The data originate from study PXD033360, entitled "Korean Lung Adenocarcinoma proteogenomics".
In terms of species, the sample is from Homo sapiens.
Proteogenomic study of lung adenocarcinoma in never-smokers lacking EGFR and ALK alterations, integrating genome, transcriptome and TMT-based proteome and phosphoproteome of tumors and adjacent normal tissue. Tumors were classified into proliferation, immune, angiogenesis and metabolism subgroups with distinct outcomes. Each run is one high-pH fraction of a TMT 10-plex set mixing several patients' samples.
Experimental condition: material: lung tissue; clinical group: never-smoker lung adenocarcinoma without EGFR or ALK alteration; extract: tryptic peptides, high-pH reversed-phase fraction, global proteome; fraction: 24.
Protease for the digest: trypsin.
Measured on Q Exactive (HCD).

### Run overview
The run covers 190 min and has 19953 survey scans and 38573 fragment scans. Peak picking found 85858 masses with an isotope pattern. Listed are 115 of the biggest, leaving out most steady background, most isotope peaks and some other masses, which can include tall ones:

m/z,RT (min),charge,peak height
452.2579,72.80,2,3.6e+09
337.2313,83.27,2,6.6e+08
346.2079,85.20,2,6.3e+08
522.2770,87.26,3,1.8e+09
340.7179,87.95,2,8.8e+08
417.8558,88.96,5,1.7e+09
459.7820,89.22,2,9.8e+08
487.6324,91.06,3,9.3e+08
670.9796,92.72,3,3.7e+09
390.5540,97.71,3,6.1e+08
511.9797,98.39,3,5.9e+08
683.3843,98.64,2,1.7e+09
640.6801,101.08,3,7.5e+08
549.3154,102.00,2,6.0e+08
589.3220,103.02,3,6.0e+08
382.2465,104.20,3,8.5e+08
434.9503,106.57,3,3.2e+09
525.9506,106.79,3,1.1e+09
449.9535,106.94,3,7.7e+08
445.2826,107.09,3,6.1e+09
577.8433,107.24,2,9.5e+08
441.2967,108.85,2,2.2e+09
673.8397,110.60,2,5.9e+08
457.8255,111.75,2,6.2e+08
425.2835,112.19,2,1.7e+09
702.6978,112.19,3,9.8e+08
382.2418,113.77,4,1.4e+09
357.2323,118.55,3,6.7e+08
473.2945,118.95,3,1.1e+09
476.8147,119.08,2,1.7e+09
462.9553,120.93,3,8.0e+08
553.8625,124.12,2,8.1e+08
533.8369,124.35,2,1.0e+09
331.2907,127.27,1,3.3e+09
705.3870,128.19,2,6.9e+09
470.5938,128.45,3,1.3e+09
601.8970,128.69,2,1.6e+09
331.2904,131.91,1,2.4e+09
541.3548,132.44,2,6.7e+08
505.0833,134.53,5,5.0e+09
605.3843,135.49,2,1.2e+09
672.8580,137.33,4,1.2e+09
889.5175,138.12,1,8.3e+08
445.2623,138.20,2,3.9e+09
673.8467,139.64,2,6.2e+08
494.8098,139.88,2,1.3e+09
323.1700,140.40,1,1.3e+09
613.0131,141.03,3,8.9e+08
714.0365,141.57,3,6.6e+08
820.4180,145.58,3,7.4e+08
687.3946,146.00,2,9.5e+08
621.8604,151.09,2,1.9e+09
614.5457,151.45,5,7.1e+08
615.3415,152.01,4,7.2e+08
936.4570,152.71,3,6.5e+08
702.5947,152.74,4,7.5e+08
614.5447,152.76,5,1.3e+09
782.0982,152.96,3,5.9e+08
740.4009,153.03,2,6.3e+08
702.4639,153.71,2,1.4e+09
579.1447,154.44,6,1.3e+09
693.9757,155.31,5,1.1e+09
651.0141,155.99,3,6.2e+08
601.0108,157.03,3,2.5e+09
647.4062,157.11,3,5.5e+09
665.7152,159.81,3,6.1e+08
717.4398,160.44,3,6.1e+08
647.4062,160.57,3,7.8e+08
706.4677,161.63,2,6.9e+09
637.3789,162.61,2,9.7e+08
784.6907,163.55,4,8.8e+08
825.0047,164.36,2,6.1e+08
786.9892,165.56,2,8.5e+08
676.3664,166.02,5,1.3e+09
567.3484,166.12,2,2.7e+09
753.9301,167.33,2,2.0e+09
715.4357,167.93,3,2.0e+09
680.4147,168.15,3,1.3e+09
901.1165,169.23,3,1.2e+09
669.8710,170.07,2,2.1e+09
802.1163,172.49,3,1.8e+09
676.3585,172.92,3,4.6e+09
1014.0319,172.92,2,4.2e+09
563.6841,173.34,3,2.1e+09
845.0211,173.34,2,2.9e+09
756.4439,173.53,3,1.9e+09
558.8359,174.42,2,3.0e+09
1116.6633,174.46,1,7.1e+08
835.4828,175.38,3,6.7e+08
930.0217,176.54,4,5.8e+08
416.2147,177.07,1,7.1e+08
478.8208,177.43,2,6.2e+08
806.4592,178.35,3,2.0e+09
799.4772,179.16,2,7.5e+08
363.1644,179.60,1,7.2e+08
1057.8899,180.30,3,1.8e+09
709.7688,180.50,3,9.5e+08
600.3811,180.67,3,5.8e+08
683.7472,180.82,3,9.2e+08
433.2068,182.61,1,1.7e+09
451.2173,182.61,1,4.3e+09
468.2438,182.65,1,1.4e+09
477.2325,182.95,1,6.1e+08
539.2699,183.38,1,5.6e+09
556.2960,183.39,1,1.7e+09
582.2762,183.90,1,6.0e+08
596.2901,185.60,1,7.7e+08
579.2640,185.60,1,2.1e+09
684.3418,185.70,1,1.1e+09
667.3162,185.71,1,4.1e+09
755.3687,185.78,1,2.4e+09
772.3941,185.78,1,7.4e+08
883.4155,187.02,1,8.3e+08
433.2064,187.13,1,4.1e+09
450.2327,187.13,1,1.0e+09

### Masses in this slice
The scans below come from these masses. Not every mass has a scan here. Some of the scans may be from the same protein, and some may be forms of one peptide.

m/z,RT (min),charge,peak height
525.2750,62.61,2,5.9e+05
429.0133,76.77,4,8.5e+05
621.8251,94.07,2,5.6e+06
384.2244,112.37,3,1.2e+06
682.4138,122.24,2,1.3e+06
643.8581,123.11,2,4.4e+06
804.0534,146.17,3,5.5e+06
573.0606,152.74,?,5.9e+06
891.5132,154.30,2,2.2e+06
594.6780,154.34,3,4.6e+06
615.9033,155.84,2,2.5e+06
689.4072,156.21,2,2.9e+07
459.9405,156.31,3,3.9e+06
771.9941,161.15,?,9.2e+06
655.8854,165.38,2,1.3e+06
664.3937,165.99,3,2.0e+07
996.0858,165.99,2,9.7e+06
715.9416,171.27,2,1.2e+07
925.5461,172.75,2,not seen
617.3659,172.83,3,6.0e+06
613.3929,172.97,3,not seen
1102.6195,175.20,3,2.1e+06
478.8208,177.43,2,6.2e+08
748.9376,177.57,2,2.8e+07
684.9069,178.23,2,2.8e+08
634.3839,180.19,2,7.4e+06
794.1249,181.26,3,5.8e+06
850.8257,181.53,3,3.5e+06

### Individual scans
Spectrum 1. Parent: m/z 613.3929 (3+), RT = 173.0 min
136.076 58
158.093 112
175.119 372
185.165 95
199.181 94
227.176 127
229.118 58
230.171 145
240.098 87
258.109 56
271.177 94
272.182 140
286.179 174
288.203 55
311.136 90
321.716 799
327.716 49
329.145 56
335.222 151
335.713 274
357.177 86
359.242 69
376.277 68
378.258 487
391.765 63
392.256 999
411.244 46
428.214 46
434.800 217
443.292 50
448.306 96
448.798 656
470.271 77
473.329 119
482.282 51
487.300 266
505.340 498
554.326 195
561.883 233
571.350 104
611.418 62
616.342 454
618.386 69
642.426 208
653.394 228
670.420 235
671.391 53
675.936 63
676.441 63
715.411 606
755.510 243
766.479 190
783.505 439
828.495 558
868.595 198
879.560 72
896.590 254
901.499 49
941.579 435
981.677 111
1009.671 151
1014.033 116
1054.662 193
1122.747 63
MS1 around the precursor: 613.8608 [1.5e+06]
Proposed peptide: [TMT6plex]-RGQVLILLVEQALR via the M+1 peak
Estimated confidence: 0.99
Fragment ions: 158.093 [y1-NH3]; 175.119 [y1]; 199.181 [LI-CO internal]; 227.176 [LI internal]; 229.118 [VE internal]; 230.171 [tag ion]; 240.098 [EQ-H2O internal]; 258.109 [EQ internal]; 271.177 [y2-NH3]; 286.179 [b3 2+]; 288.203 [y2]; 311.136 [EQA-H2O internal]; 329.145 [EQA internal]; 335.713 [b4 2+]; 357.177 [VEQ internal]; 359.242 [y3]; 392.256 [b5 2+]; 428.214 [VEQA internal]; 443.292 [b2]; 448.798 [b6 2+]; 470.271 [y4-NH3]; 487.300 [y4]; 505.340 [b7 2+]; 554.326 [b3-NH3]; 561.883 [b8 2+]; 571.350 [b3]; 611.418 [b9 2+]; 616.342 [y5]; 642.426 [a4]; 653.394 [b4-NH3]; 670.420 [b4]; 675.936 [b10 2+]; 676.441 [b10 2+ isotope]; 715.411 [y6]; 755.510 [a5]; 766.479 [b5-NH3]; 783.505 [b5]; 828.495 [y7]; 868.595 [a6]; 879.560 [b6-NH3]; 896.590 [b6]; 941.579 [y8]; 981.677 [a7]; 1009.671 [b7]; 1054.662 [y9]; 1122.747 [b8]

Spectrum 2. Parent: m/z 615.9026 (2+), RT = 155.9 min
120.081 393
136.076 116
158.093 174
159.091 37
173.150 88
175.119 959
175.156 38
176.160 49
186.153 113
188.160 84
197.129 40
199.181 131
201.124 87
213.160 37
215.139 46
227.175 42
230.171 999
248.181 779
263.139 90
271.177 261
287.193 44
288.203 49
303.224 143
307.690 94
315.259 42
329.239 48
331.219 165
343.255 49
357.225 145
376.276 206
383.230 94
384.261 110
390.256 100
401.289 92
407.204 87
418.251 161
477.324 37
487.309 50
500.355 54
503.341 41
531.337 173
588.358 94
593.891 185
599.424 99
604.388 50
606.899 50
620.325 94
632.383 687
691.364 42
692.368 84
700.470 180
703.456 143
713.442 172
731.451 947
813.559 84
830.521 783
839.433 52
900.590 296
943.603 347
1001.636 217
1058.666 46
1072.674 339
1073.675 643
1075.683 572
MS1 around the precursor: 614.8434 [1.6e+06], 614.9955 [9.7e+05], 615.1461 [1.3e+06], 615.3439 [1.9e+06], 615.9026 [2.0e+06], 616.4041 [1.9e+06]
Proposed peptide: [TMT6plex]-TSLTVVLLR
Estimated confidence: 0.99
Fragment ions: 158.093 [y1-NH3]; 175.119 [y1]; 197.129 [LT-H2O internal]; 199.181 [LL-CO internal]; 201.124 [SL internal]; 213.160 [VL internal]; 215.139 [LT internal]; 227.175 [LL internal]; 230.171 [tag ion]; 271.177 [y2-NH3]; 288.203 [y2]; 303.224 [a1]; 331.219 [b1]; 384.261 [y3-NH3]; 390.256 [a2]; 401.289 [y3]; 418.251 [b2]; 500.355 [y4]; 503.341 [a3]; 531.337 [b3]; 599.424 [y5]; 604.388 [a4]; 606.899 [p-H2O 2+]; 632.383 [b4]; 700.470 [y6]; 703.456 [a5]; 713.442 [b5-H2O]; 731.451 [b5]; 813.559 [y7]; 830.521 [b6]; 900.590 [y8]; 943.603 [b7]

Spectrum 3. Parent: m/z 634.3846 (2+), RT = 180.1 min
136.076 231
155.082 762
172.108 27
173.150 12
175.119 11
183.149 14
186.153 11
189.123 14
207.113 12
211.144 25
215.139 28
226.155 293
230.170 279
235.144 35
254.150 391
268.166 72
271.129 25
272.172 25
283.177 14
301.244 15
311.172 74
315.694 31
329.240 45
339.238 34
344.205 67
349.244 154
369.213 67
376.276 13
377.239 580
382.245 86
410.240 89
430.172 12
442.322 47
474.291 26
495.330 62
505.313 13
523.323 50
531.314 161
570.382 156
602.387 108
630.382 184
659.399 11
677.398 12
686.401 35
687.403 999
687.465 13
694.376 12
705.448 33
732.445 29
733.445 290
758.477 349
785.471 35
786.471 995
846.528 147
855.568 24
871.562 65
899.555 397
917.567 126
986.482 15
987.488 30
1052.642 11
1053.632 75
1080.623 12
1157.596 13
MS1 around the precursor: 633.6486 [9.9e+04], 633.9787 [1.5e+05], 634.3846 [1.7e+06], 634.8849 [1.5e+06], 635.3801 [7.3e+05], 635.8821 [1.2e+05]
Proposed peptide: [TMT6plex]-FPGVGVLPGVP
Estimated confidence: 0.99
Fragment ions: 155.082 [PG internal]; 183.149 [LP-CO internal]; 211.144 [LP internal]; 215.139 [y2]; 230.170 [tag ion]; 254.150 [y3-H2O]; 268.166 [LPG internal]; 311.172 [PGVG internal]; 349.244 [a1]; 369.213 [y4]; 377.239 [b1]; 410.240 [PGVGV internal]; 474.291 [b2]; 523.323 [PGVGVL internal]; 531.314 [b3]; 602.387 [a4]; 630.382 [b4]; 687.403 [b5]; 758.477 [a6]; 786.471 [b6]; 871.562 [a7]; 899.555 [b7]; 1053.632 [b9]

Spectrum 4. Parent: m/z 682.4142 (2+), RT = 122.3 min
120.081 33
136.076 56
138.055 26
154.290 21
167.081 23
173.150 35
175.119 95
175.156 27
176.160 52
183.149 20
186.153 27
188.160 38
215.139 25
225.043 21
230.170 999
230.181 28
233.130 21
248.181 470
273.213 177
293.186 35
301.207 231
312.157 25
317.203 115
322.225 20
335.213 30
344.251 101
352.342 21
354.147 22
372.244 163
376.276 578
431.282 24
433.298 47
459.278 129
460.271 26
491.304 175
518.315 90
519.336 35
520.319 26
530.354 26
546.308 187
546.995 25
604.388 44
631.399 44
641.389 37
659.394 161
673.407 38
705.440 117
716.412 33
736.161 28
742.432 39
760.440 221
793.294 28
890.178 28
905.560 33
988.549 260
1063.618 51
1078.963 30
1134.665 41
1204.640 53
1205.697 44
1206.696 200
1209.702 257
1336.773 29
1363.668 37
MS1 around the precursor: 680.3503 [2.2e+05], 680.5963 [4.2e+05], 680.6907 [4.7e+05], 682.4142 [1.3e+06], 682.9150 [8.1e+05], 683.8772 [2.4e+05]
Proposed peptide: [TMT6plex]-AASSLTIDK[TMT6plex]
Estimated confidence: 0.99
Fragment ions: 215.139 [LT internal]; 230.170 [tag ion]; 273.213 [a1]; 301.207 [b1]; 344.251 [a2]; 372.244 [b2]; 376.276 [y1]; 431.282 [a3]; 459.278 [b3]; 491.304 [y2]; 518.315 [a4]; 546.308 [b4]; 604.388 [y3]; 631.399 [a5]; 641.389 [b5-H2O]; 659.394 [b5]; 673.407 [p-H2O 2+]; 705.440 [y4]; 742.432 [b6-H2O]; 760.440 [b6]; 905.560 [y6]; 988.549 [b8]; 1063.618 [y8]

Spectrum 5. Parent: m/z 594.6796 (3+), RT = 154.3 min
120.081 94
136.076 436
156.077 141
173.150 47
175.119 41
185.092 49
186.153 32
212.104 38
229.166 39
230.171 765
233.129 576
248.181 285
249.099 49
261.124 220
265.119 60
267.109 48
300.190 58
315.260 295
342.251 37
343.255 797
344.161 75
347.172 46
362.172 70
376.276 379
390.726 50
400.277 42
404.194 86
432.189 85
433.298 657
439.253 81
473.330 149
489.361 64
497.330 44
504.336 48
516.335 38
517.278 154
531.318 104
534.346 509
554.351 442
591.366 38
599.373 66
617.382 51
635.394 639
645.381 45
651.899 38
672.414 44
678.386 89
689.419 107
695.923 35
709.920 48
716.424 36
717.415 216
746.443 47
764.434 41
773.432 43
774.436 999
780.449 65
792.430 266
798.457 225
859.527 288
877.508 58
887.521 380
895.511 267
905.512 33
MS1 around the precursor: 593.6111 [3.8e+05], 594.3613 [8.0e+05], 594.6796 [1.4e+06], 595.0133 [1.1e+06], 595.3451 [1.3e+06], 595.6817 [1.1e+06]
Proposed peptide: [TMT6plex]-LPGGYGLPYTTGK[TMT6plex]
Estimated confidence: 0.99
Fragment ions: 136.076 [Y immonium]; 212.104 [PGG internal]; 230.171 [tag ion]; 233.129 [PY-CO internal]; 261.124 [PY internal]; 265.119 [YT internal]; 315.260 [a1]; 343.255 [b1]; 344.161 [PYT-H2O internal]; 362.172 [PYT internal]; 376.276 [y1]; 390.726 [y5-H2O 2+]; 432.189 [PGGYG internal]; 433.298 [y2]; 439.253 [y6-H2O 2+]; 497.330 [b3]; 516.335 [y3-H2O]; 534.346 [y3]; 554.351 [b4]; 617.382 [y4-H2O]; 635.394 [y4]; 689.419 [a5]; 717.415 [b5]; 746.443 [a6]; 774.436 [b6]; 780.449 [y5-H2O]; 798.457 [y5]; 859.527 [a7]; 877.508 [y6-H2O]; 887.521 [b7]; 895.511 [y6]

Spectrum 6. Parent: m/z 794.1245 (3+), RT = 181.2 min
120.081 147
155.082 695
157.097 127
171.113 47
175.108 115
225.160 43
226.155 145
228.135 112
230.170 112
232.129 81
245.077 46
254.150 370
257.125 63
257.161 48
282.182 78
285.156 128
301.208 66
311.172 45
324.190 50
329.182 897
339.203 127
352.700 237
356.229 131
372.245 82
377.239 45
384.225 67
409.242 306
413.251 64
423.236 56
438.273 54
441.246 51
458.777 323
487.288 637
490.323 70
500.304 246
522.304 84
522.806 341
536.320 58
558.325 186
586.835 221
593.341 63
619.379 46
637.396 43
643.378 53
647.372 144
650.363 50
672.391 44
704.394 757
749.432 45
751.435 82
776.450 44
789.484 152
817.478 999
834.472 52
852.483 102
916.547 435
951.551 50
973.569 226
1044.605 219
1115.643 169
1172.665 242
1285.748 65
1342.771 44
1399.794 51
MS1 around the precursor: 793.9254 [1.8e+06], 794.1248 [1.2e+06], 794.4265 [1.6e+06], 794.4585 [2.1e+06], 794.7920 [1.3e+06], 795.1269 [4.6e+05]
Proposed peptide: [TMT6plex]-AAQFGLVGAAGLGGLGVGGLGVPGVG
Estimated confidence: 0.99
Fragment ions: 120.081 [F immonium]; 155.082 [PG internal]; 157.097 [y2-H2O]; 171.113 [GL internal]; 175.108 [y2]; 228.135 [VGA internal]; 230.170 [tag ion]; 232.129 [y3]; 254.150 [GVP internal]; 257.125 [GAAG internal]; 285.156 [GLGG internal]; 301.208 [b1]; 311.172 [y4-H2O]; 329.182 [y4]; 372.245 [b2]; 500.304 [b3]; 619.379 [a4]; 647.372 [b4]; 704.394 [b5]; 789.484 [a6]; 817.478 [b6]; 916.547 [b7]; 973.569 [b8]; 1044.605 [b9]; 1115.643 [b10]; 1172.665 [b11]; 1285.748 [b12]; 1342.771 [b13]; 1399.794 [b14]

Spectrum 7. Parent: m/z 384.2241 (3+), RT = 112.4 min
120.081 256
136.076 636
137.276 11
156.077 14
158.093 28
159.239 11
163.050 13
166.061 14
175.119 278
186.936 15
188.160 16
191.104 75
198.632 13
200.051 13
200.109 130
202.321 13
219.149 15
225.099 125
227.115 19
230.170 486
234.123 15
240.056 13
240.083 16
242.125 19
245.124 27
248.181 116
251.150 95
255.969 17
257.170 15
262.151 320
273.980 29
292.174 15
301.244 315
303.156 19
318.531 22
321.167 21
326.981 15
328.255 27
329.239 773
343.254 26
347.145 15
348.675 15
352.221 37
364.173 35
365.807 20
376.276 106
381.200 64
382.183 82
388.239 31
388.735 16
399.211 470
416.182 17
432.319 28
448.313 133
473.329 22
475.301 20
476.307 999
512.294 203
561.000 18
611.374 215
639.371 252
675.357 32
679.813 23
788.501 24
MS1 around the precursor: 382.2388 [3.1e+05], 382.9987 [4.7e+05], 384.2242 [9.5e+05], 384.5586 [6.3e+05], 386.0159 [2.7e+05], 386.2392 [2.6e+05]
Proposed peptide: [TMT6plex]-VFYLHSR
Estimated confidence: 0.99
Fragment ions: 120.081 [F immonium]; 136.076 [Y immonium]; 158.093 [y1-NH3]; 175.119 [y1]; 191.104 [y3-H2O 2+]; 200.109 [y3 2+]; 225.099 [HS internal]; 230.170 [tag ion]; 245.124 [y2-NH3]; 251.150 [LH internal]; 262.151 [y2]; 301.244 [a1]; 329.239 [b1]; 381.200 [y3-H2O]; 382.183 [y3-NH3]; 399.211 [y3]; 448.313 [a2]; 476.307 [b2]; 512.294 [y4]; 611.374 [a3]; 639.371 [b3]; 675.357 [y5]

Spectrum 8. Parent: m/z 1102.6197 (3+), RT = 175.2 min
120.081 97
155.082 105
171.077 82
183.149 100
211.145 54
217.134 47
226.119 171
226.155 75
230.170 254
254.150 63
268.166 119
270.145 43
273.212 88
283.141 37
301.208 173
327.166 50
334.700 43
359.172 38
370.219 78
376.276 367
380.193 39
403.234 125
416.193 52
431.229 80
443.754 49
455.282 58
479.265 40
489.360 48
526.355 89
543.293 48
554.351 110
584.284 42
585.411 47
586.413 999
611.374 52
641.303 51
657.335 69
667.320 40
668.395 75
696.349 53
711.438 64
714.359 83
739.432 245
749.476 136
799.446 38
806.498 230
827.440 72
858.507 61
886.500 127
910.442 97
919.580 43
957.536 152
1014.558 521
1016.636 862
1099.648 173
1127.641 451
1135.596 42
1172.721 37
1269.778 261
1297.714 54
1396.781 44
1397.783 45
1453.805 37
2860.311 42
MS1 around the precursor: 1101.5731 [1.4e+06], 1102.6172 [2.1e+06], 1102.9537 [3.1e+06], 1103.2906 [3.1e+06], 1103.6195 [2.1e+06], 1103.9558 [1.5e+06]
Proposed peptide: [TMT6plex]-APGVGGAFAGIP[Oxidation]GVGPFGGPQPGVPLGYPIK[TMT6plex]
Estimated confidence: 0.75
Fragment ions: 120.081 [F immonium]; 155.082 [PG internal]; 171.077 [P[Oxidation]G internal]; 183.149 [PL-CO internal]; 211.145 [PL internal]; 226.119 [PQ internal]; 230.170 [tag ion]; 254.150 [PGV internal]; 268.166 [PLG internal]; 270.145 [P[Oxidation]GV internal]; 273.212 [a1]; 283.141 [GPQ internal]; 301.208 [b1]; 327.166 [P[Oxidation]GVG internal]; 359.172 [GPFG internal]; 376.276 [y1]; 380.193 [GPQP internal]; 431.229 [PLGY internal]; 455.282 [b3]; 479.265 [PQPGV internal]; 489.360 [y2]; 526.355 [a4]; 554.351 [b4]; 584.284 [PFGGPQ internal]; 586.413 [y3]; 611.374 [b5]; 668.395 [b6]; 711.438 [a7]; 739.432 [b7]; 749.476 [y4]; 806.498 [y5]; 858.507 [a8]; 886.500 [b8]; 919.580 [y6]; 957.536 [b9]; 1014.558 [b10]; 1016.636 [y7]; 1099.648 [a11]; 1127.641 [b11]; 1172.721 [y9]; 1269.778 [y10]; 1297.714 [b13]; 1396.781 [b14]; 1397.783 [b14 isotope]; 1453.805 [b15]

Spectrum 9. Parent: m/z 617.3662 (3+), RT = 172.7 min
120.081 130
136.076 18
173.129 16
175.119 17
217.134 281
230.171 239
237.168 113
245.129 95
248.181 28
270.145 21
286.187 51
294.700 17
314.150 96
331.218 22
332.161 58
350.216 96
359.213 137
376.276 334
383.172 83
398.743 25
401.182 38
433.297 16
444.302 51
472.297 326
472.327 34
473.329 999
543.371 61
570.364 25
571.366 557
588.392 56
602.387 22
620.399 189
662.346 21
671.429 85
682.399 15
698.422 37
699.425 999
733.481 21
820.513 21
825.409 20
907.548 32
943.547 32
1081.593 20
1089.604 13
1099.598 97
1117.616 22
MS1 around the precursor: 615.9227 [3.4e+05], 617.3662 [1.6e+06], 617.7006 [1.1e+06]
Proposed peptide: [TMT6plex]-ELVQPFSSLFPK[TMT6plex]
Estimated confidence: 0.99
Fragment ions: 120.081 [F immonium]; 217.134 [PF-CO internal]; 230.171 [tag ion]; 237.168 [y2 2+]; 245.129 [PF internal]; 314.150 [PFS-H2O internal]; 331.218 [a1]; 332.161 [PFS internal]; 359.213 [b1]; 376.276 [y1]; 444.302 [a2]; 472.297 [b2]; 473.329 [y2]; 543.371 [a3]; 571.366 [b3]; 602.387 [y3-H2O]; 620.399 [y3]; 671.429 [a4]; 682.399 [b4-NH3]; 699.425 [b4]; 733.481 [y4]; 820.513 [y5]; 907.548 [y6]; 943.547 [b6]; 1099.598 [b8-H2O]; 1117.616 [b8]

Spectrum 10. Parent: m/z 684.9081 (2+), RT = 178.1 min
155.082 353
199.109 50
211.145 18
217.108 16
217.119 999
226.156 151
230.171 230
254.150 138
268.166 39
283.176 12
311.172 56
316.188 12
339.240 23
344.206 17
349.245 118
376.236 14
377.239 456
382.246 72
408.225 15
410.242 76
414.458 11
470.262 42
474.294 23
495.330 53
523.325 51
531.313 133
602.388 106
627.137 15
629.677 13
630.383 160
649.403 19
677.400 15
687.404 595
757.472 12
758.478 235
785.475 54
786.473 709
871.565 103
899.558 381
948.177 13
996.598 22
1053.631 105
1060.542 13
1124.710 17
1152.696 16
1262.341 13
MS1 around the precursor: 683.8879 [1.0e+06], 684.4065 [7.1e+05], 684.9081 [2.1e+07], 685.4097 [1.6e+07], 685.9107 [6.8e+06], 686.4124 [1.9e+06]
Compared with scan 3, this peptide measures about 101.05 Da heavier. Shared peaks include scan 3's b1, b2, b3, b4, b5, b6, b7 and b9. Moved by the same mass: that scan's y2 to 316.188 (y3 here), y4 to 470.262 (y5 here).
Proposed peptide: [TMT6plex]-FPGVGVLPGVPT
Estimated confidence: 0.99
Fragment ions: 155.082 [PG internal]; 199.109 [y2-H2O]; 211.145 [LP internal]; 217.119 [y2]; 230.171 [tag ion]; 254.150 [PGV internal]; 268.166 [LPG internal]; 311.172 [PGVG internal]; 316.188 [y3]; 349.245 [a1]; 377.239 [b1]; 410.242 [PGVGV internal]; 470.262 [y5]; 474.294 [b2]; 523.325 [PGVGVL internal]; 531.313 [b3]; 602.388 [a4]; 630.383 [b4]; 687.404 [b5]; 758.478 [a6]; 786.473 [b6]; 871.565 [a7]; 899.558 [b7]; 1053.631 [b9]; 1124.710 [a10]; 1152.696 [b10]

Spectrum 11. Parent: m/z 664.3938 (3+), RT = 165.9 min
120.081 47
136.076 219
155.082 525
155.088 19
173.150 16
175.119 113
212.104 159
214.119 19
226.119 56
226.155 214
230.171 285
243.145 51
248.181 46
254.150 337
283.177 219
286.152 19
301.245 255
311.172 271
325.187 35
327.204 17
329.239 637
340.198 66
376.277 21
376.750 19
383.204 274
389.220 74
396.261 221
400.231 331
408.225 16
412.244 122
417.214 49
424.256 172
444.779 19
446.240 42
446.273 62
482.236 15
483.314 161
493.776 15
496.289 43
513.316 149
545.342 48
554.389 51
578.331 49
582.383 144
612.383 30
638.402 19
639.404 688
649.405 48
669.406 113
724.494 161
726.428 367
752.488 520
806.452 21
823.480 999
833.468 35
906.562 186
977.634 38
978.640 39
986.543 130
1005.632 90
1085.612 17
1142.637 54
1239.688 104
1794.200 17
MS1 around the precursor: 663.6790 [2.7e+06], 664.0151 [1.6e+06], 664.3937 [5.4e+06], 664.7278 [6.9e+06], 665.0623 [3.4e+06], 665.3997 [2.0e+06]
Proposed peptide: [TMT6plex]-VPGVGLPGVYPGGVLPGAR
Estimated confidence: 0.99
Fragment ions: 136.076 [Y immonium]; 155.082 [PG internal]; 175.119 [y1]; 212.104 [PGG internal]; 214.119 [GVG internal]; 226.119 [PGA internal]; 230.171 [tag ion]; 254.150 [PGV internal]; 286.152 [y3-NH3]; 301.245 [a1]; 311.172 [PGVG internal]; 325.187 [GLPG internal]; 327.204 [GVGL internal]; 329.239 [b1]; 383.204 [y4-NH3]; 400.231 [y4]; 412.244 [y9 2+]; 417.214 [PGVY internal]; 424.256 [PGVGL internal]; 483.314 [b3]; 493.776 [y10 2+]; 496.289 [y5-NH3]; 513.316 [y5]; 554.389 [a4]; 582.383 [b4]; 612.383 [y6]; 639.404 [b5]; 669.406 [y7]; 724.494 [a6]; 726.428 [y8]; 752.488 [b6]; 806.452 [y9-NH3]; 823.480 [y9]; 906.562 [b8]; 977.634 [a9]; 978.640 [a9 isotope]; 986.543 [y10]; 1005.632 [b9]; 1085.612 [y11]; 1142.637 [y12]; 1239.688 [y13]

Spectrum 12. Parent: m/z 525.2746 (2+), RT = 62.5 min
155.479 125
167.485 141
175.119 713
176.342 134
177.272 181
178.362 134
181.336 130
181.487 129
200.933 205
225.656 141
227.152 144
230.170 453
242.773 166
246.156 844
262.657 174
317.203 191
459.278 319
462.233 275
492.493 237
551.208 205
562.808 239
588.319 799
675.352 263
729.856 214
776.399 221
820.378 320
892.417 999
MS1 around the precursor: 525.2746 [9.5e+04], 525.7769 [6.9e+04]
Proposed peptide: [TMT6plex]-SAAESEAR
Estimated confidence: 0.98
Fragment ions: 175.119 [y1]; 230.170 [tag ion]; 246.156 [y2]; 317.203 [b1]; 459.278 [b3]; 462.233 [y4]; 588.319 [b4]; 675.352 [b5]

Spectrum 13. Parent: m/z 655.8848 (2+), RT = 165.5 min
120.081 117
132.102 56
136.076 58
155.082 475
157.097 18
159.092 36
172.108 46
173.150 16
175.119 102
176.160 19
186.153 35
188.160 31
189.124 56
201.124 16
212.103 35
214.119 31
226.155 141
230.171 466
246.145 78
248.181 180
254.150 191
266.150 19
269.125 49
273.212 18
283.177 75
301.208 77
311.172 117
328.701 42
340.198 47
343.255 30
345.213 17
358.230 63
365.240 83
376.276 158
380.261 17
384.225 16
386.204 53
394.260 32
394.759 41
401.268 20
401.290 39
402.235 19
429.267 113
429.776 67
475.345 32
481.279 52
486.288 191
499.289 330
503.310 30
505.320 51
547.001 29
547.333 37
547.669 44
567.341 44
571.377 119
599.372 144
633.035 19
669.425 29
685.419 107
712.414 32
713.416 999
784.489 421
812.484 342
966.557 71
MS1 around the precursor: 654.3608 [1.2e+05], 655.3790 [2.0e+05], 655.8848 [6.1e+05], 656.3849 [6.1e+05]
Proposed peptide: [TMT6plex]-AGAGLGGVPGVGGL
Estimated confidence: 0.99
Fragment ions: 132.102 [y1]; 189.124 [y2]; 214.119 [GGV internal]; 230.171 [tag ion]; 246.145 [y3]; 254.150 [GVP internal]; 273.212 [a1]; 301.208 [b1]; 311.172 [GGVP internal]; 345.213 [y4]; 358.230 [b2]; 401.268 [a3]; 402.235 [y5]; 429.267 [b3]; 486.288 [b4]; 499.289 [y6]; 571.377 [a5]; 599.372 [b5]; 685.419 [a7]; 713.416 [b7]; 784.489 [a8]; 812.484 [b8]; 966.557 [b10]

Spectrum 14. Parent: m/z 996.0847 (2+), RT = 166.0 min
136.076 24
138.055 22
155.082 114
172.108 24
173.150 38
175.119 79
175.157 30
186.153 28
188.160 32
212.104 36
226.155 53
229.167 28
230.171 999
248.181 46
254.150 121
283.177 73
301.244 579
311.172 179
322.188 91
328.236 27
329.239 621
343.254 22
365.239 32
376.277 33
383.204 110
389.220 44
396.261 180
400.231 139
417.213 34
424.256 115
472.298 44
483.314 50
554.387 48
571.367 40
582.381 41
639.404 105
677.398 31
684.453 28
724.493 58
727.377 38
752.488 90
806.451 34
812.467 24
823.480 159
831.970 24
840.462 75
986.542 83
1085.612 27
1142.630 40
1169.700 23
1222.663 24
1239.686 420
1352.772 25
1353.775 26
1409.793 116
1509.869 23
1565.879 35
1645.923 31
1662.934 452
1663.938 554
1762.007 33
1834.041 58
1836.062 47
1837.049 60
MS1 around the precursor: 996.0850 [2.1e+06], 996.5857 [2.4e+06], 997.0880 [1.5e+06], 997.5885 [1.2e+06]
The same neutral mass as scan 11, in a different charge state and at about the same time. Recurring here: scan 11's b6, y1, y4, y9, y10, y11, y12 and y13.
Proposed peptide: [TMT6plex]-VPGVGLPGVYPGGVLPGAR
Estimated confidence: 0.99
Fragment ions: 136.076 [Y immonium]; 155.082 [PG internal]; 175.119 [y1]; 212.104 [PGG internal]; 230.171 [tag ion]; 254.150 [PGV internal]; 301.244 [a1]; 311.172 [PGVG internal]; 329.239 [b1]; 383.204 [y4-NH3]; 400.231 [y4]; 417.213 [PGVY internal]; 424.256 [PGVGL internal]; 483.314 [b3]; 554.387 [a4]; 582.381 [b4]; 639.404 [b5]; 724.493 [a6]; 752.488 [b6]; 806.451 [y9-NH3]; 823.480 [y9]; 831.970 [y18 2+]; 986.542 [y10]; 1085.612 [y11]; 1142.630 [y12]; 1222.663 [y13-NH3]; 1239.686 [y13]; 1352.772 [y14]; 1353.775 [y14 isotope]; 1409.793 [y15]; 1565.879 [y17]; 1645.923 [y18-NH3]; 1662.934 [y18]; 1663.938 [y18 isotope]

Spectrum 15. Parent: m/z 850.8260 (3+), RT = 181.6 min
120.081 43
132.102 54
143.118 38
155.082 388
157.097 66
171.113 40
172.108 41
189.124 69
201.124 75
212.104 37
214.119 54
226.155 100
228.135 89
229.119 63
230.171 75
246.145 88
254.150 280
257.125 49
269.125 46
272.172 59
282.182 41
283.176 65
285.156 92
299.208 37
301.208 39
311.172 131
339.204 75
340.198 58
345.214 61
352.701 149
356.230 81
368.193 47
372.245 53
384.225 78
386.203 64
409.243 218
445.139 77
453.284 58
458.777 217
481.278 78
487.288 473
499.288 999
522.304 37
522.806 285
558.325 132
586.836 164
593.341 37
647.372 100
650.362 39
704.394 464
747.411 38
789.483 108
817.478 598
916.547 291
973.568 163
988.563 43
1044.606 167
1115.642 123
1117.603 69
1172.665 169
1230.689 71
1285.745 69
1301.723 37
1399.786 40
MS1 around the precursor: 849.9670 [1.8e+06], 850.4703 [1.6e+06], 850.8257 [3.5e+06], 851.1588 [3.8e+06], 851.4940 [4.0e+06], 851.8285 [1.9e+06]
Against scan 6, this peptide measures about 170.10 Da heavier. Shared peaks include that scan's b6, b7, b8, b9, b10, b11, b12 and b14. Shifted by that mass: that scan's y2 to 345.214 (y4 here), y4 to 499.288 (y6 here).
Proposed peptide: [TMT6plex]-AAQFGLVGAAGLGGLGVGGLGVPGVGGL
Estimated confidence: 0.99
Fragment ions: 120.081 [F immonium]; 132.102 [y1]; 155.082 [PG internal]; 157.097 [VG internal]; 171.113 [y2-H2O]; 189.124 [y2]; 214.119 [GVG internal]; 228.135 [y3-H2O]; 230.171 [tag ion]; 246.145 [y3]; 254.150 [GVP internal]; 257.125 [GAAG internal]; 285.156 [GLGG internal]; 301.208 [b1]; 311.172 [GVPG internal]; 345.214 [y4]; 368.193 [PGVGG internal]; 372.245 [b2]; 499.288 [y6]; 647.372 [b4]; 704.394 [b5]; 789.483 [a6]; 817.478 [b6]; 916.547 [b7]; 973.568 [b8]; 1044.606 [b9]; 1115.642 [b10]; 1172.665 [b11]; 1285.745 [b12]; 1399.786 [b14]

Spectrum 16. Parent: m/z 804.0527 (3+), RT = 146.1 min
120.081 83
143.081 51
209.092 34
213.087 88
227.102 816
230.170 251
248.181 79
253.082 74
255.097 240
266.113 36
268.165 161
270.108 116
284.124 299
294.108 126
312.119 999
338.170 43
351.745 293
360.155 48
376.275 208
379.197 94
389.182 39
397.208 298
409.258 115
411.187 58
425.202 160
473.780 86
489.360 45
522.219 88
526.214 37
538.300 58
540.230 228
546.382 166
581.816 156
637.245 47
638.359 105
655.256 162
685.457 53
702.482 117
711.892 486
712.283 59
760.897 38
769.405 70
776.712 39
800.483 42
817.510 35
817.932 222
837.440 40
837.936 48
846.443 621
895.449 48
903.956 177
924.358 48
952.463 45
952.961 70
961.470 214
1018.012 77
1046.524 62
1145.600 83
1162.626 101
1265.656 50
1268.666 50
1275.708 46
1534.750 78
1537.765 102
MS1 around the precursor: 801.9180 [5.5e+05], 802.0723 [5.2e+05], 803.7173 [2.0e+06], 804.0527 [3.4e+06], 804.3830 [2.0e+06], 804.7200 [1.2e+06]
Proposed peptide: [Acetyl]-M[Oxidation]EGLDDGPDFLSEEDRGLK[TMT6plex]
Estimated confidence: 0.90
Fragment ions: 120.081 [F immonium]; 213.087 [PD internal]; 230.170 [tag ion]; 255.097 [b2-CH4SO]; 270.108 [DGP internal]; 312.119 [b3-CH4SO]; 351.745 [y4 2+]; 360.155 [PDF internal]; 376.275 [y1]; 409.258 [y5 2+]; 425.202 [b4-CH4SO]; 473.780 [y6 2+]; 489.360 [y2]; 538.300 [y7 2+]; 540.230 [b5-CH4SO]; 546.382 [y3]; 581.816 [y8 2+]; 638.359 [y9 2+]; 655.256 [b6-CH4SO]; 685.457 [y4-NH3]; 702.482 [y4]; 711.892 [y10 2+]; 760.897 [y11-NH3 2+]; 769.405 [y11 2+]; 800.483 [y5-NH3]; 817.510 [y5]; 817.932 [y12 2+]; 837.440 [y13-H2O 2+]; 837.936 [y13-NH3 2+]; 846.443 [y13 2+]; 895.449 [y14-NH3 2+]; 903.956 [y14 2+]; 924.358 [b16-NH3 2+]; 952.463 [y15-H2O 2+]; 952.961 [y15-NH3 2+]; 961.470 [y15 2+]; 1018.012 [y16 2+]; 1046.524 [y17 2+]; 1145.600 [y8-NH3]; 1162.626 [y8]; 1275.708 [y9]

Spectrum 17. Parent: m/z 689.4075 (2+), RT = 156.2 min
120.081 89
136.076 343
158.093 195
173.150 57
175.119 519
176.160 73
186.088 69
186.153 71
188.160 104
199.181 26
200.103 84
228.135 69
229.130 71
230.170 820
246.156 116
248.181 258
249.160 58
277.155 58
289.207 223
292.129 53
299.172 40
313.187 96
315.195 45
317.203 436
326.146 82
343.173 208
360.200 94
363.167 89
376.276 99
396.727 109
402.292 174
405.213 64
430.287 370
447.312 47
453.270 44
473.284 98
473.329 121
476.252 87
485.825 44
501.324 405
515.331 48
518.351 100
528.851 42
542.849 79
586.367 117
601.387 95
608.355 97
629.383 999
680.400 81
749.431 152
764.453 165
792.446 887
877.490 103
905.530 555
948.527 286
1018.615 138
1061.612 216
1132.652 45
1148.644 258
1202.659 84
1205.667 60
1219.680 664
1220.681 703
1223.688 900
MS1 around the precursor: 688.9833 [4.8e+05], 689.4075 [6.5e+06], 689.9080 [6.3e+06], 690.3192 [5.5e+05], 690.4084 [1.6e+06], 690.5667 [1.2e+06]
Proposed peptide: [TMT6plex]-SLAQYLINAR
Estimated confidence: 0.99
Fragment ions: 136.076 [Y immonium]; 158.093 [y1-NH3]; 175.119 [y1]; 186.088 [NA internal]; 200.103 [AQ internal]; 228.135 [IN internal]; 229.130 [y2-NH3]; 230.170 [tag ion]; 246.156 [y2]; 249.160 [YL-CO internal]; 277.155 [YL internal]; 289.207 [a1]; 292.129 [QY internal]; 299.172 [INA internal]; 313.187 [LAQ internal]; 317.203 [b1]; 343.173 [y3-NH3]; 360.200 [y3]; 363.167 [AQY internal]; 402.292 [a2]; 405.213 [QYL internal]; 430.287 [b2]; 473.284 [y4]; 473.329 [a3]; 476.252 [LAQY internal]; 501.324 [b3]; 586.367 [y5]; 601.387 [a4]; 629.383 [b4]; 680.400 [p-H2O 2+]; 749.431 [y6]; 764.453 [a5]; 792.446 [b5]; 877.490 [y7]; 905.530 [b6]; 948.527 [y8]; 1018.615 [b7]; 1061.612 [y9]; 1132.652 [b8]

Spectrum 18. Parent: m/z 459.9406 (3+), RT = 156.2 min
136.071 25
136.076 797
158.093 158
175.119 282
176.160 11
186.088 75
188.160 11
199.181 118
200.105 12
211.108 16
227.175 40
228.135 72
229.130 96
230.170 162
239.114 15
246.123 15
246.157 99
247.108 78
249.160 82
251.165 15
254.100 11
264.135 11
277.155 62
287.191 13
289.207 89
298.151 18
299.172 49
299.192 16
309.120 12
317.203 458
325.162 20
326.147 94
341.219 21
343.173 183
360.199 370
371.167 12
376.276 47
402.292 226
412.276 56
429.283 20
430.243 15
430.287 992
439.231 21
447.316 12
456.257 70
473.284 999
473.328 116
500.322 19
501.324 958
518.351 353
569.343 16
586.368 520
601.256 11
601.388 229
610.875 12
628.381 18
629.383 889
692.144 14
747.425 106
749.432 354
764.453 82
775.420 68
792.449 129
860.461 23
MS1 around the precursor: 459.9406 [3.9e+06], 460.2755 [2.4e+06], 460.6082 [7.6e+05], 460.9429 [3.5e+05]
Same neutral mass as scan 17, in a different charge state and at about the same time. Recurring here: scan 17's b4, b5, y1, y2, y3, y4, y5 and y6.
Proposed peptide: [TMT6plex]-SLAQYLINAR
Estimated confidence: 0.99
Fragment ions: 136.076 [Y immonium]; 158.093 [y1-NH3]; 175.119 [y1]; 186.088 [NA internal]; 199.181 [LI-CO internal]; 200.105 [AQ internal]; 227.175 [LI internal]; 228.135 [IN internal]; 229.130 [y2-NH3]; 230.170 [tag ion]; 246.157 [y2]; 249.160 [YL-CO internal]; 277.155 [YL internal]; 289.207 [a1]; 299.172 [INA internal]; 317.203 [b1]; 341.219 [LIN internal]; 343.173 [y3-NH3]; 360.199 [y3]; 402.292 [a2]; 412.276 [b2-H2O]; 430.287 [b2]; 456.257 [y4-NH3]; 473.284 [y4]; 473.328 [a3]; 501.324 [b3]; 569.343 [y5-NH3]; 586.368 [y5]; 601.388 [a4]; 629.383 [b4]; 749.432 [y6]; 764.453 [a5]; 775.420 [b5-NH3]; 792.449 [b5]; 860.461 [y7-NH3]

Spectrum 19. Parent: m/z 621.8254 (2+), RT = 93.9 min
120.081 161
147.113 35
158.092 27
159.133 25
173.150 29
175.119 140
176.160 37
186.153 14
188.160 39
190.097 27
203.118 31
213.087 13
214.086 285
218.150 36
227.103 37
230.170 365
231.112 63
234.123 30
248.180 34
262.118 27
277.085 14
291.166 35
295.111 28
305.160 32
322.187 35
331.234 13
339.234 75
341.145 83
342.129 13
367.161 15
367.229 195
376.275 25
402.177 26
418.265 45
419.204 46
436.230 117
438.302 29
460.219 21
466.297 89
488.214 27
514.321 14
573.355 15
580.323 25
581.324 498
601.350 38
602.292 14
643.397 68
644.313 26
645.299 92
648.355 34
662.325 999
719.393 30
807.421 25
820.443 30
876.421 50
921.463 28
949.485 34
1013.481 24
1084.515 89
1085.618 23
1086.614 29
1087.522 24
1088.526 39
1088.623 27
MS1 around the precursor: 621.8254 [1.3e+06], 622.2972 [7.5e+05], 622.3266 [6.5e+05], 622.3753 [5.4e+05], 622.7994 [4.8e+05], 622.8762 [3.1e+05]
Proposed peptide: [TMT6plex]-HVDPENFR
Estimated confidence: 0.99
Fragment ions: 120.081 [F immonium]; 158.092 [y1-NH3]; 175.119 [y1]; 213.087 [DP internal]; 227.103 [PE internal]; 230.170 [tag ion]; 234.123 [NF-CO internal]; 262.118 [NF internal]; 305.160 [y2-NH3]; 322.187 [y2]; 339.234 [a1]; 341.145 [PEN internal]; 342.129 [DPE internal]; 367.229 [b1]; 419.204 [y3-NH3]; 436.230 [y3]; 438.302 [a2]; 466.297 [b2]; 488.214 [PENF internal]; 581.324 [b3]; 644.313 [y5-H2O]; 645.299 [y5-NH3]; 662.325 [y5]; 807.421 [b5]; 876.421 [y7]; 921.463 [b6]

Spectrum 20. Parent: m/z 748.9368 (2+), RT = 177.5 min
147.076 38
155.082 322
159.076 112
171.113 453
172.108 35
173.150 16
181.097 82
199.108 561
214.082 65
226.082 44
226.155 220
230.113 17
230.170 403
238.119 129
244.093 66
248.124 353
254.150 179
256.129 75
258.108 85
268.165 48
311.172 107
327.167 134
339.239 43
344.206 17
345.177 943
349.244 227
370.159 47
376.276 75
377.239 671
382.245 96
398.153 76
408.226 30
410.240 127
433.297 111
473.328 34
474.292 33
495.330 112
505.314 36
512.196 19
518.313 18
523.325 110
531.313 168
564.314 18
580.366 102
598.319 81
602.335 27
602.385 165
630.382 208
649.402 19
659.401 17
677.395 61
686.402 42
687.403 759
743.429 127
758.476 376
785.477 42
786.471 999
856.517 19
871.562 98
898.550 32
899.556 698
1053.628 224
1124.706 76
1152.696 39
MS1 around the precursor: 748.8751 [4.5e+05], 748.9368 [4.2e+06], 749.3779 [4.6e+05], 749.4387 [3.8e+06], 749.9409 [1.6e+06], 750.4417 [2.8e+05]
Relative to scan 10, the neutral mass is about 128.06 Da heavier. Shared peaks include scan 10's b2, b3, b4, b5, b6, b7, b9 and b10. Shifted by that mass: scan 10's y2 to 345.177 (y4 here), y5 to 598.319 (y7 here).
Proposed peptide: [TMT6plex]-FPGVGVLPGVPTGA
Estimated confidence: 0.99
Fragment ions: 147.076 [y2]; 155.082 [PG internal]; 159.076 [TG internal]; 171.113 [PT-CO internal]; 181.097 [PT-H2O internal]; 199.108 [PT internal]; 230.113 [y3-H2O]; 230.170 [tag ion]; 238.119 [PTG-H2O internal]; 248.124 [y3]; 254.150 [PGV internal]; 256.129 [PTG internal]; 268.165 [LPG internal]; 311.172 [PGVG internal]; 327.167 [y4-H2O]; 345.177 [y4]; 349.244 [a1]; 377.239 [b1]; 410.240 [PGVGV internal]; 474.292 [b2]; 523.325 [PGVGVL internal]; 531.313 [b3]; 598.319 [y7]; 602.385 [a4]; 630.382 [b4]; 687.403 [b5]; 758.476 [a6]; 786.471 [b6]; 871.562 [a7]; 899.556 [b7]; 1053.628 [b9]; 1124.706 [a10]; 1152.696 [b10]

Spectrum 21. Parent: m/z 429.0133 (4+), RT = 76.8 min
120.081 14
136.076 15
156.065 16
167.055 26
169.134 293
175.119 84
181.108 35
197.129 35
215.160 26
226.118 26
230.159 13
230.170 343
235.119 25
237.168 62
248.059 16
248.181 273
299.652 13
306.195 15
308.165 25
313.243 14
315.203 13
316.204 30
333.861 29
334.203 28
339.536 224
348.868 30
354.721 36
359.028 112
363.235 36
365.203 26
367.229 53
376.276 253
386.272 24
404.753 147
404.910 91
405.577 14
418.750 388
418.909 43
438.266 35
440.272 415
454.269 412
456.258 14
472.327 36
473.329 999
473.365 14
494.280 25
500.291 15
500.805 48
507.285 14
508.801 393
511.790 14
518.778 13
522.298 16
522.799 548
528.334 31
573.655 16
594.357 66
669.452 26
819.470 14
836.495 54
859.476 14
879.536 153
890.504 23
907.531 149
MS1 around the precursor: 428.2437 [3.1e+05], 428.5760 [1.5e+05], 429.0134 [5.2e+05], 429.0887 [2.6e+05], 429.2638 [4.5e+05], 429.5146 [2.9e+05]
Proposed peptide: [TMT6plex]-RAPGPQAHPVPK[TMT6plex]
Estimated confidence: 0.99
Fragment ions: 169.134 [PV-CO internal]; 197.129 [PV internal]; 226.118 [PQ internal]; 230.170 [tag ion]; 235.119 [HP internal]; 237.168 [y2 2+]; 306.195 [b4 2+]; 348.868 [b8 3+]; 354.721 [b5 2+]; 376.276 [y1]; 386.272 [b1]; 418.750 [b6 2+]; 454.269 [b7 2+]; 473.329 [y2]; 522.799 [b8 2+]; 594.357 [b4-NH3]; 669.452 [y4]; 819.470 [b6-NH3]; 836.495 [b6]; 879.536 [a7]; 890.504 [b7-NH3]; 907.531 [b7]

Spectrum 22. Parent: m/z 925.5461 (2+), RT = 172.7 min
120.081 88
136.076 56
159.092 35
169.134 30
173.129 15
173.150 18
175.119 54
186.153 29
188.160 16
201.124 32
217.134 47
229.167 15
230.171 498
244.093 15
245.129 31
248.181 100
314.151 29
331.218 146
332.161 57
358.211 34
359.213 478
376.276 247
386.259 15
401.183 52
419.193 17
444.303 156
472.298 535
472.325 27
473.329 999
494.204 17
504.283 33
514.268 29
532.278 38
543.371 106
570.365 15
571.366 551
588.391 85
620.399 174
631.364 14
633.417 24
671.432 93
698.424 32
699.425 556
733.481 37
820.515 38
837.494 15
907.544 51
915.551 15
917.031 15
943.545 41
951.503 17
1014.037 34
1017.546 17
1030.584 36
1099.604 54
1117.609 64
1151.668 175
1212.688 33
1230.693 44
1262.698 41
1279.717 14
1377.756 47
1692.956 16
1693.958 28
The same neutral mass as scan 9, in a different charge state and at about the same time. The peaks in common include scan 9's b6, b8, y1, y2, y3, y4, y5 and y6.
Proposed peptide: [TMT6plex]-ELVQPFSSLFPK[TMT6plex]
Estimated confidence: 0.99
Fragment ions: 120.081 [F immonium]; 173.129 [SL-CO internal]; 201.124 [SL internal]; 217.134 [PF-CO internal]; 230.171 [tag ion]; 245.129 [PF internal]; 314.151 [PFS-H2O internal]; 331.218 [a1]; 332.161 [PFS internal]; 358.211 [LFP internal]; 359.213 [b1]; 376.276 [y1]; 419.193 [PFSS internal]; 444.303 [a2]; 472.298 [b2]; 473.329 [y2]; 532.278 [PFSSL internal]; 543.371 [a3]; 571.366 [b3]; 620.399 [y3]; 631.364 [y9-H2O 2+]; 671.432 [a4]; 699.425 [b4]; 733.481 [y4]; 820.515 [y5]; 907.544 [y6]; 915.551 [a6]; 917.031 [p-NH3 2+]; 943.545 [b6]; 1030.584 [b7]; 1099.604 [b8-H2O]; 1117.609 [b8]; 1151.668 [y8]; 1212.688 [b9-H2O]; 1230.693 [b9]; 1262.698 [y9-NH3]; 1279.717 [y9]; 1377.756 [b10]

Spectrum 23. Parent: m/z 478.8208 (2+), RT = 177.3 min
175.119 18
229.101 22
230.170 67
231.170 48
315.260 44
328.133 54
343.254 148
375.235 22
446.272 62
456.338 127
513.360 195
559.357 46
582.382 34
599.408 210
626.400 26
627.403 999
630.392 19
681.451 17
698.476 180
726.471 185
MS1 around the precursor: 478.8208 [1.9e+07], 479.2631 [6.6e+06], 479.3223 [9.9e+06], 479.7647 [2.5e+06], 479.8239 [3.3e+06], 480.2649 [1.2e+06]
Proposed peptide: [TMT6plex]-LLGNVLV
Estimated confidence: 0.80
Close rivals: [TMT6plex]-LIGNVLV, probability 0.10; [TMT6plex]-ILGNVLV, probability 0.10
The sequence fits with Ile and with Leu.
Fragment ions under the best match: 230.170 [tag ion]; 231.170 [y2]; 315.260 [a1]; 343.254 [b1]; 456.338 [b2]; 513.360 [b3]; 599.408 [a4]; 627.403 [b4]; 698.476 [a5]; 726.471 [b5]

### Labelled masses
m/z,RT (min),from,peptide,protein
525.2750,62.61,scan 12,[TMT6plex]-SAAESEAR,CAPN9
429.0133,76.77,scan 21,[TMT6plex]-RAPGPQAHPVPK[TMT6plex],CAPN9
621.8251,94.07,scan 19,[TMT6plex]-HVDPENFR,HBB (or a close relative)
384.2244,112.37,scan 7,[TMT6plex]-VFYLHSR,ATP5F1A
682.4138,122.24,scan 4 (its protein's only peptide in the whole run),[TMT6plex]-AASSLTIDK[TMT6plex],POU2AF1 (rests on one peptide)
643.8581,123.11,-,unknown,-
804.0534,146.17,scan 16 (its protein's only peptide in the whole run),[Acetyl]-M[Oxidation]EGLDDGPDFLSEEDRGLK[TMT6plex],SNX6 (rests on one peptide)
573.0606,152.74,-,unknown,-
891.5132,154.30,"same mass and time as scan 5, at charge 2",[TMT6plex]-LPGGYGLPYTTGK[TMT6plex],ELN
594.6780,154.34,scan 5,[TMT6plex]-LPGGYGLPYTTGK[TMT6plex],ELN
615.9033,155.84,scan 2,[TMT6plex]-TSLTVVLLR,ICAM3
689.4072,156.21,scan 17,[TMT6plex]-SLAQYLINAR,PCBP1 (or a close relative)
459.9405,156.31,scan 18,[TMT6plex]-SLAQYLINAR,PCBP1 (or a close relative)
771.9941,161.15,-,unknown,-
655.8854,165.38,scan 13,[TMT6plex]-AGAGLGGVPGVGGL,ELN
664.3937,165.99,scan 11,[TMT6plex]-VPGVGLPGVYPGGVLPGAR,ELN
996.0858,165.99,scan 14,[TMT6plex]-VPGVGLPGVYPGGVLPGAR,ELN
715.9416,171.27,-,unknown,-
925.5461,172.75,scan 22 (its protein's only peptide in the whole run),[TMT6plex]-ELVQPFSSLFPK[TMT6plex],DPP9 (rests on one peptide)
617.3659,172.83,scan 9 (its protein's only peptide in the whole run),[TMT6plex]-ELVQPFSSLFPK[TMT6plex],DPP9 (rests on one peptide)
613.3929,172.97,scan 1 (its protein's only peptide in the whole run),[TMT6plex]-RGQVLILLVEQALR via the M+1 peak,NBAS (rests on one peptide)
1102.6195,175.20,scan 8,[TMT6plex]-APGVGGAFAGIP[Oxidation]GVGPFGGPQPGVPLGYPIK[TMT6plex] (uncertain),"ELN, if the peptide is right"
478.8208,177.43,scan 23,[TMT6plex]-LLGNVLV (I or L uncertain),HBB (or a close relative)
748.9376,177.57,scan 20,[TMT6plex]-FPGVGVLPGVPTGA,ELN
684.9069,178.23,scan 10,[TMT6plex]-FPGVGVLPGVPT,ELN
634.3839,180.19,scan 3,[TMT6plex]-FPGVGVLPGVP,ELN
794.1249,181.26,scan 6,[TMT6plex]-AAQFGLVGAAGLGGLGVGGLGVPGVG,ELN
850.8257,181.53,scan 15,[TMT6plex]-AAQFGLVGAAGLGGLGVGGLGVPGVGGL,ELN

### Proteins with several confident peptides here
- Scans 3, 5, 6, 10, 11, 13, 14, 15 and 20: 8 peptides of Elastin (ELN, P15502). These scans cover residues 108-121, 141-173, 213-225 and 698-725 of its 786 residues. Scan 8 may belong here too.
- Scans 12 and 21: 2 peptides of Calpain-9 (CAPN9, O14815). These scans cover residues 6-17 and 238-245 of its 690 residues.
- Scans 19 and 23: 2 peptides of Hemoglobin subunit beta (HBB, P68871). These scans cover residues 98-112 of its 147 residues. Each could also come from a close relative.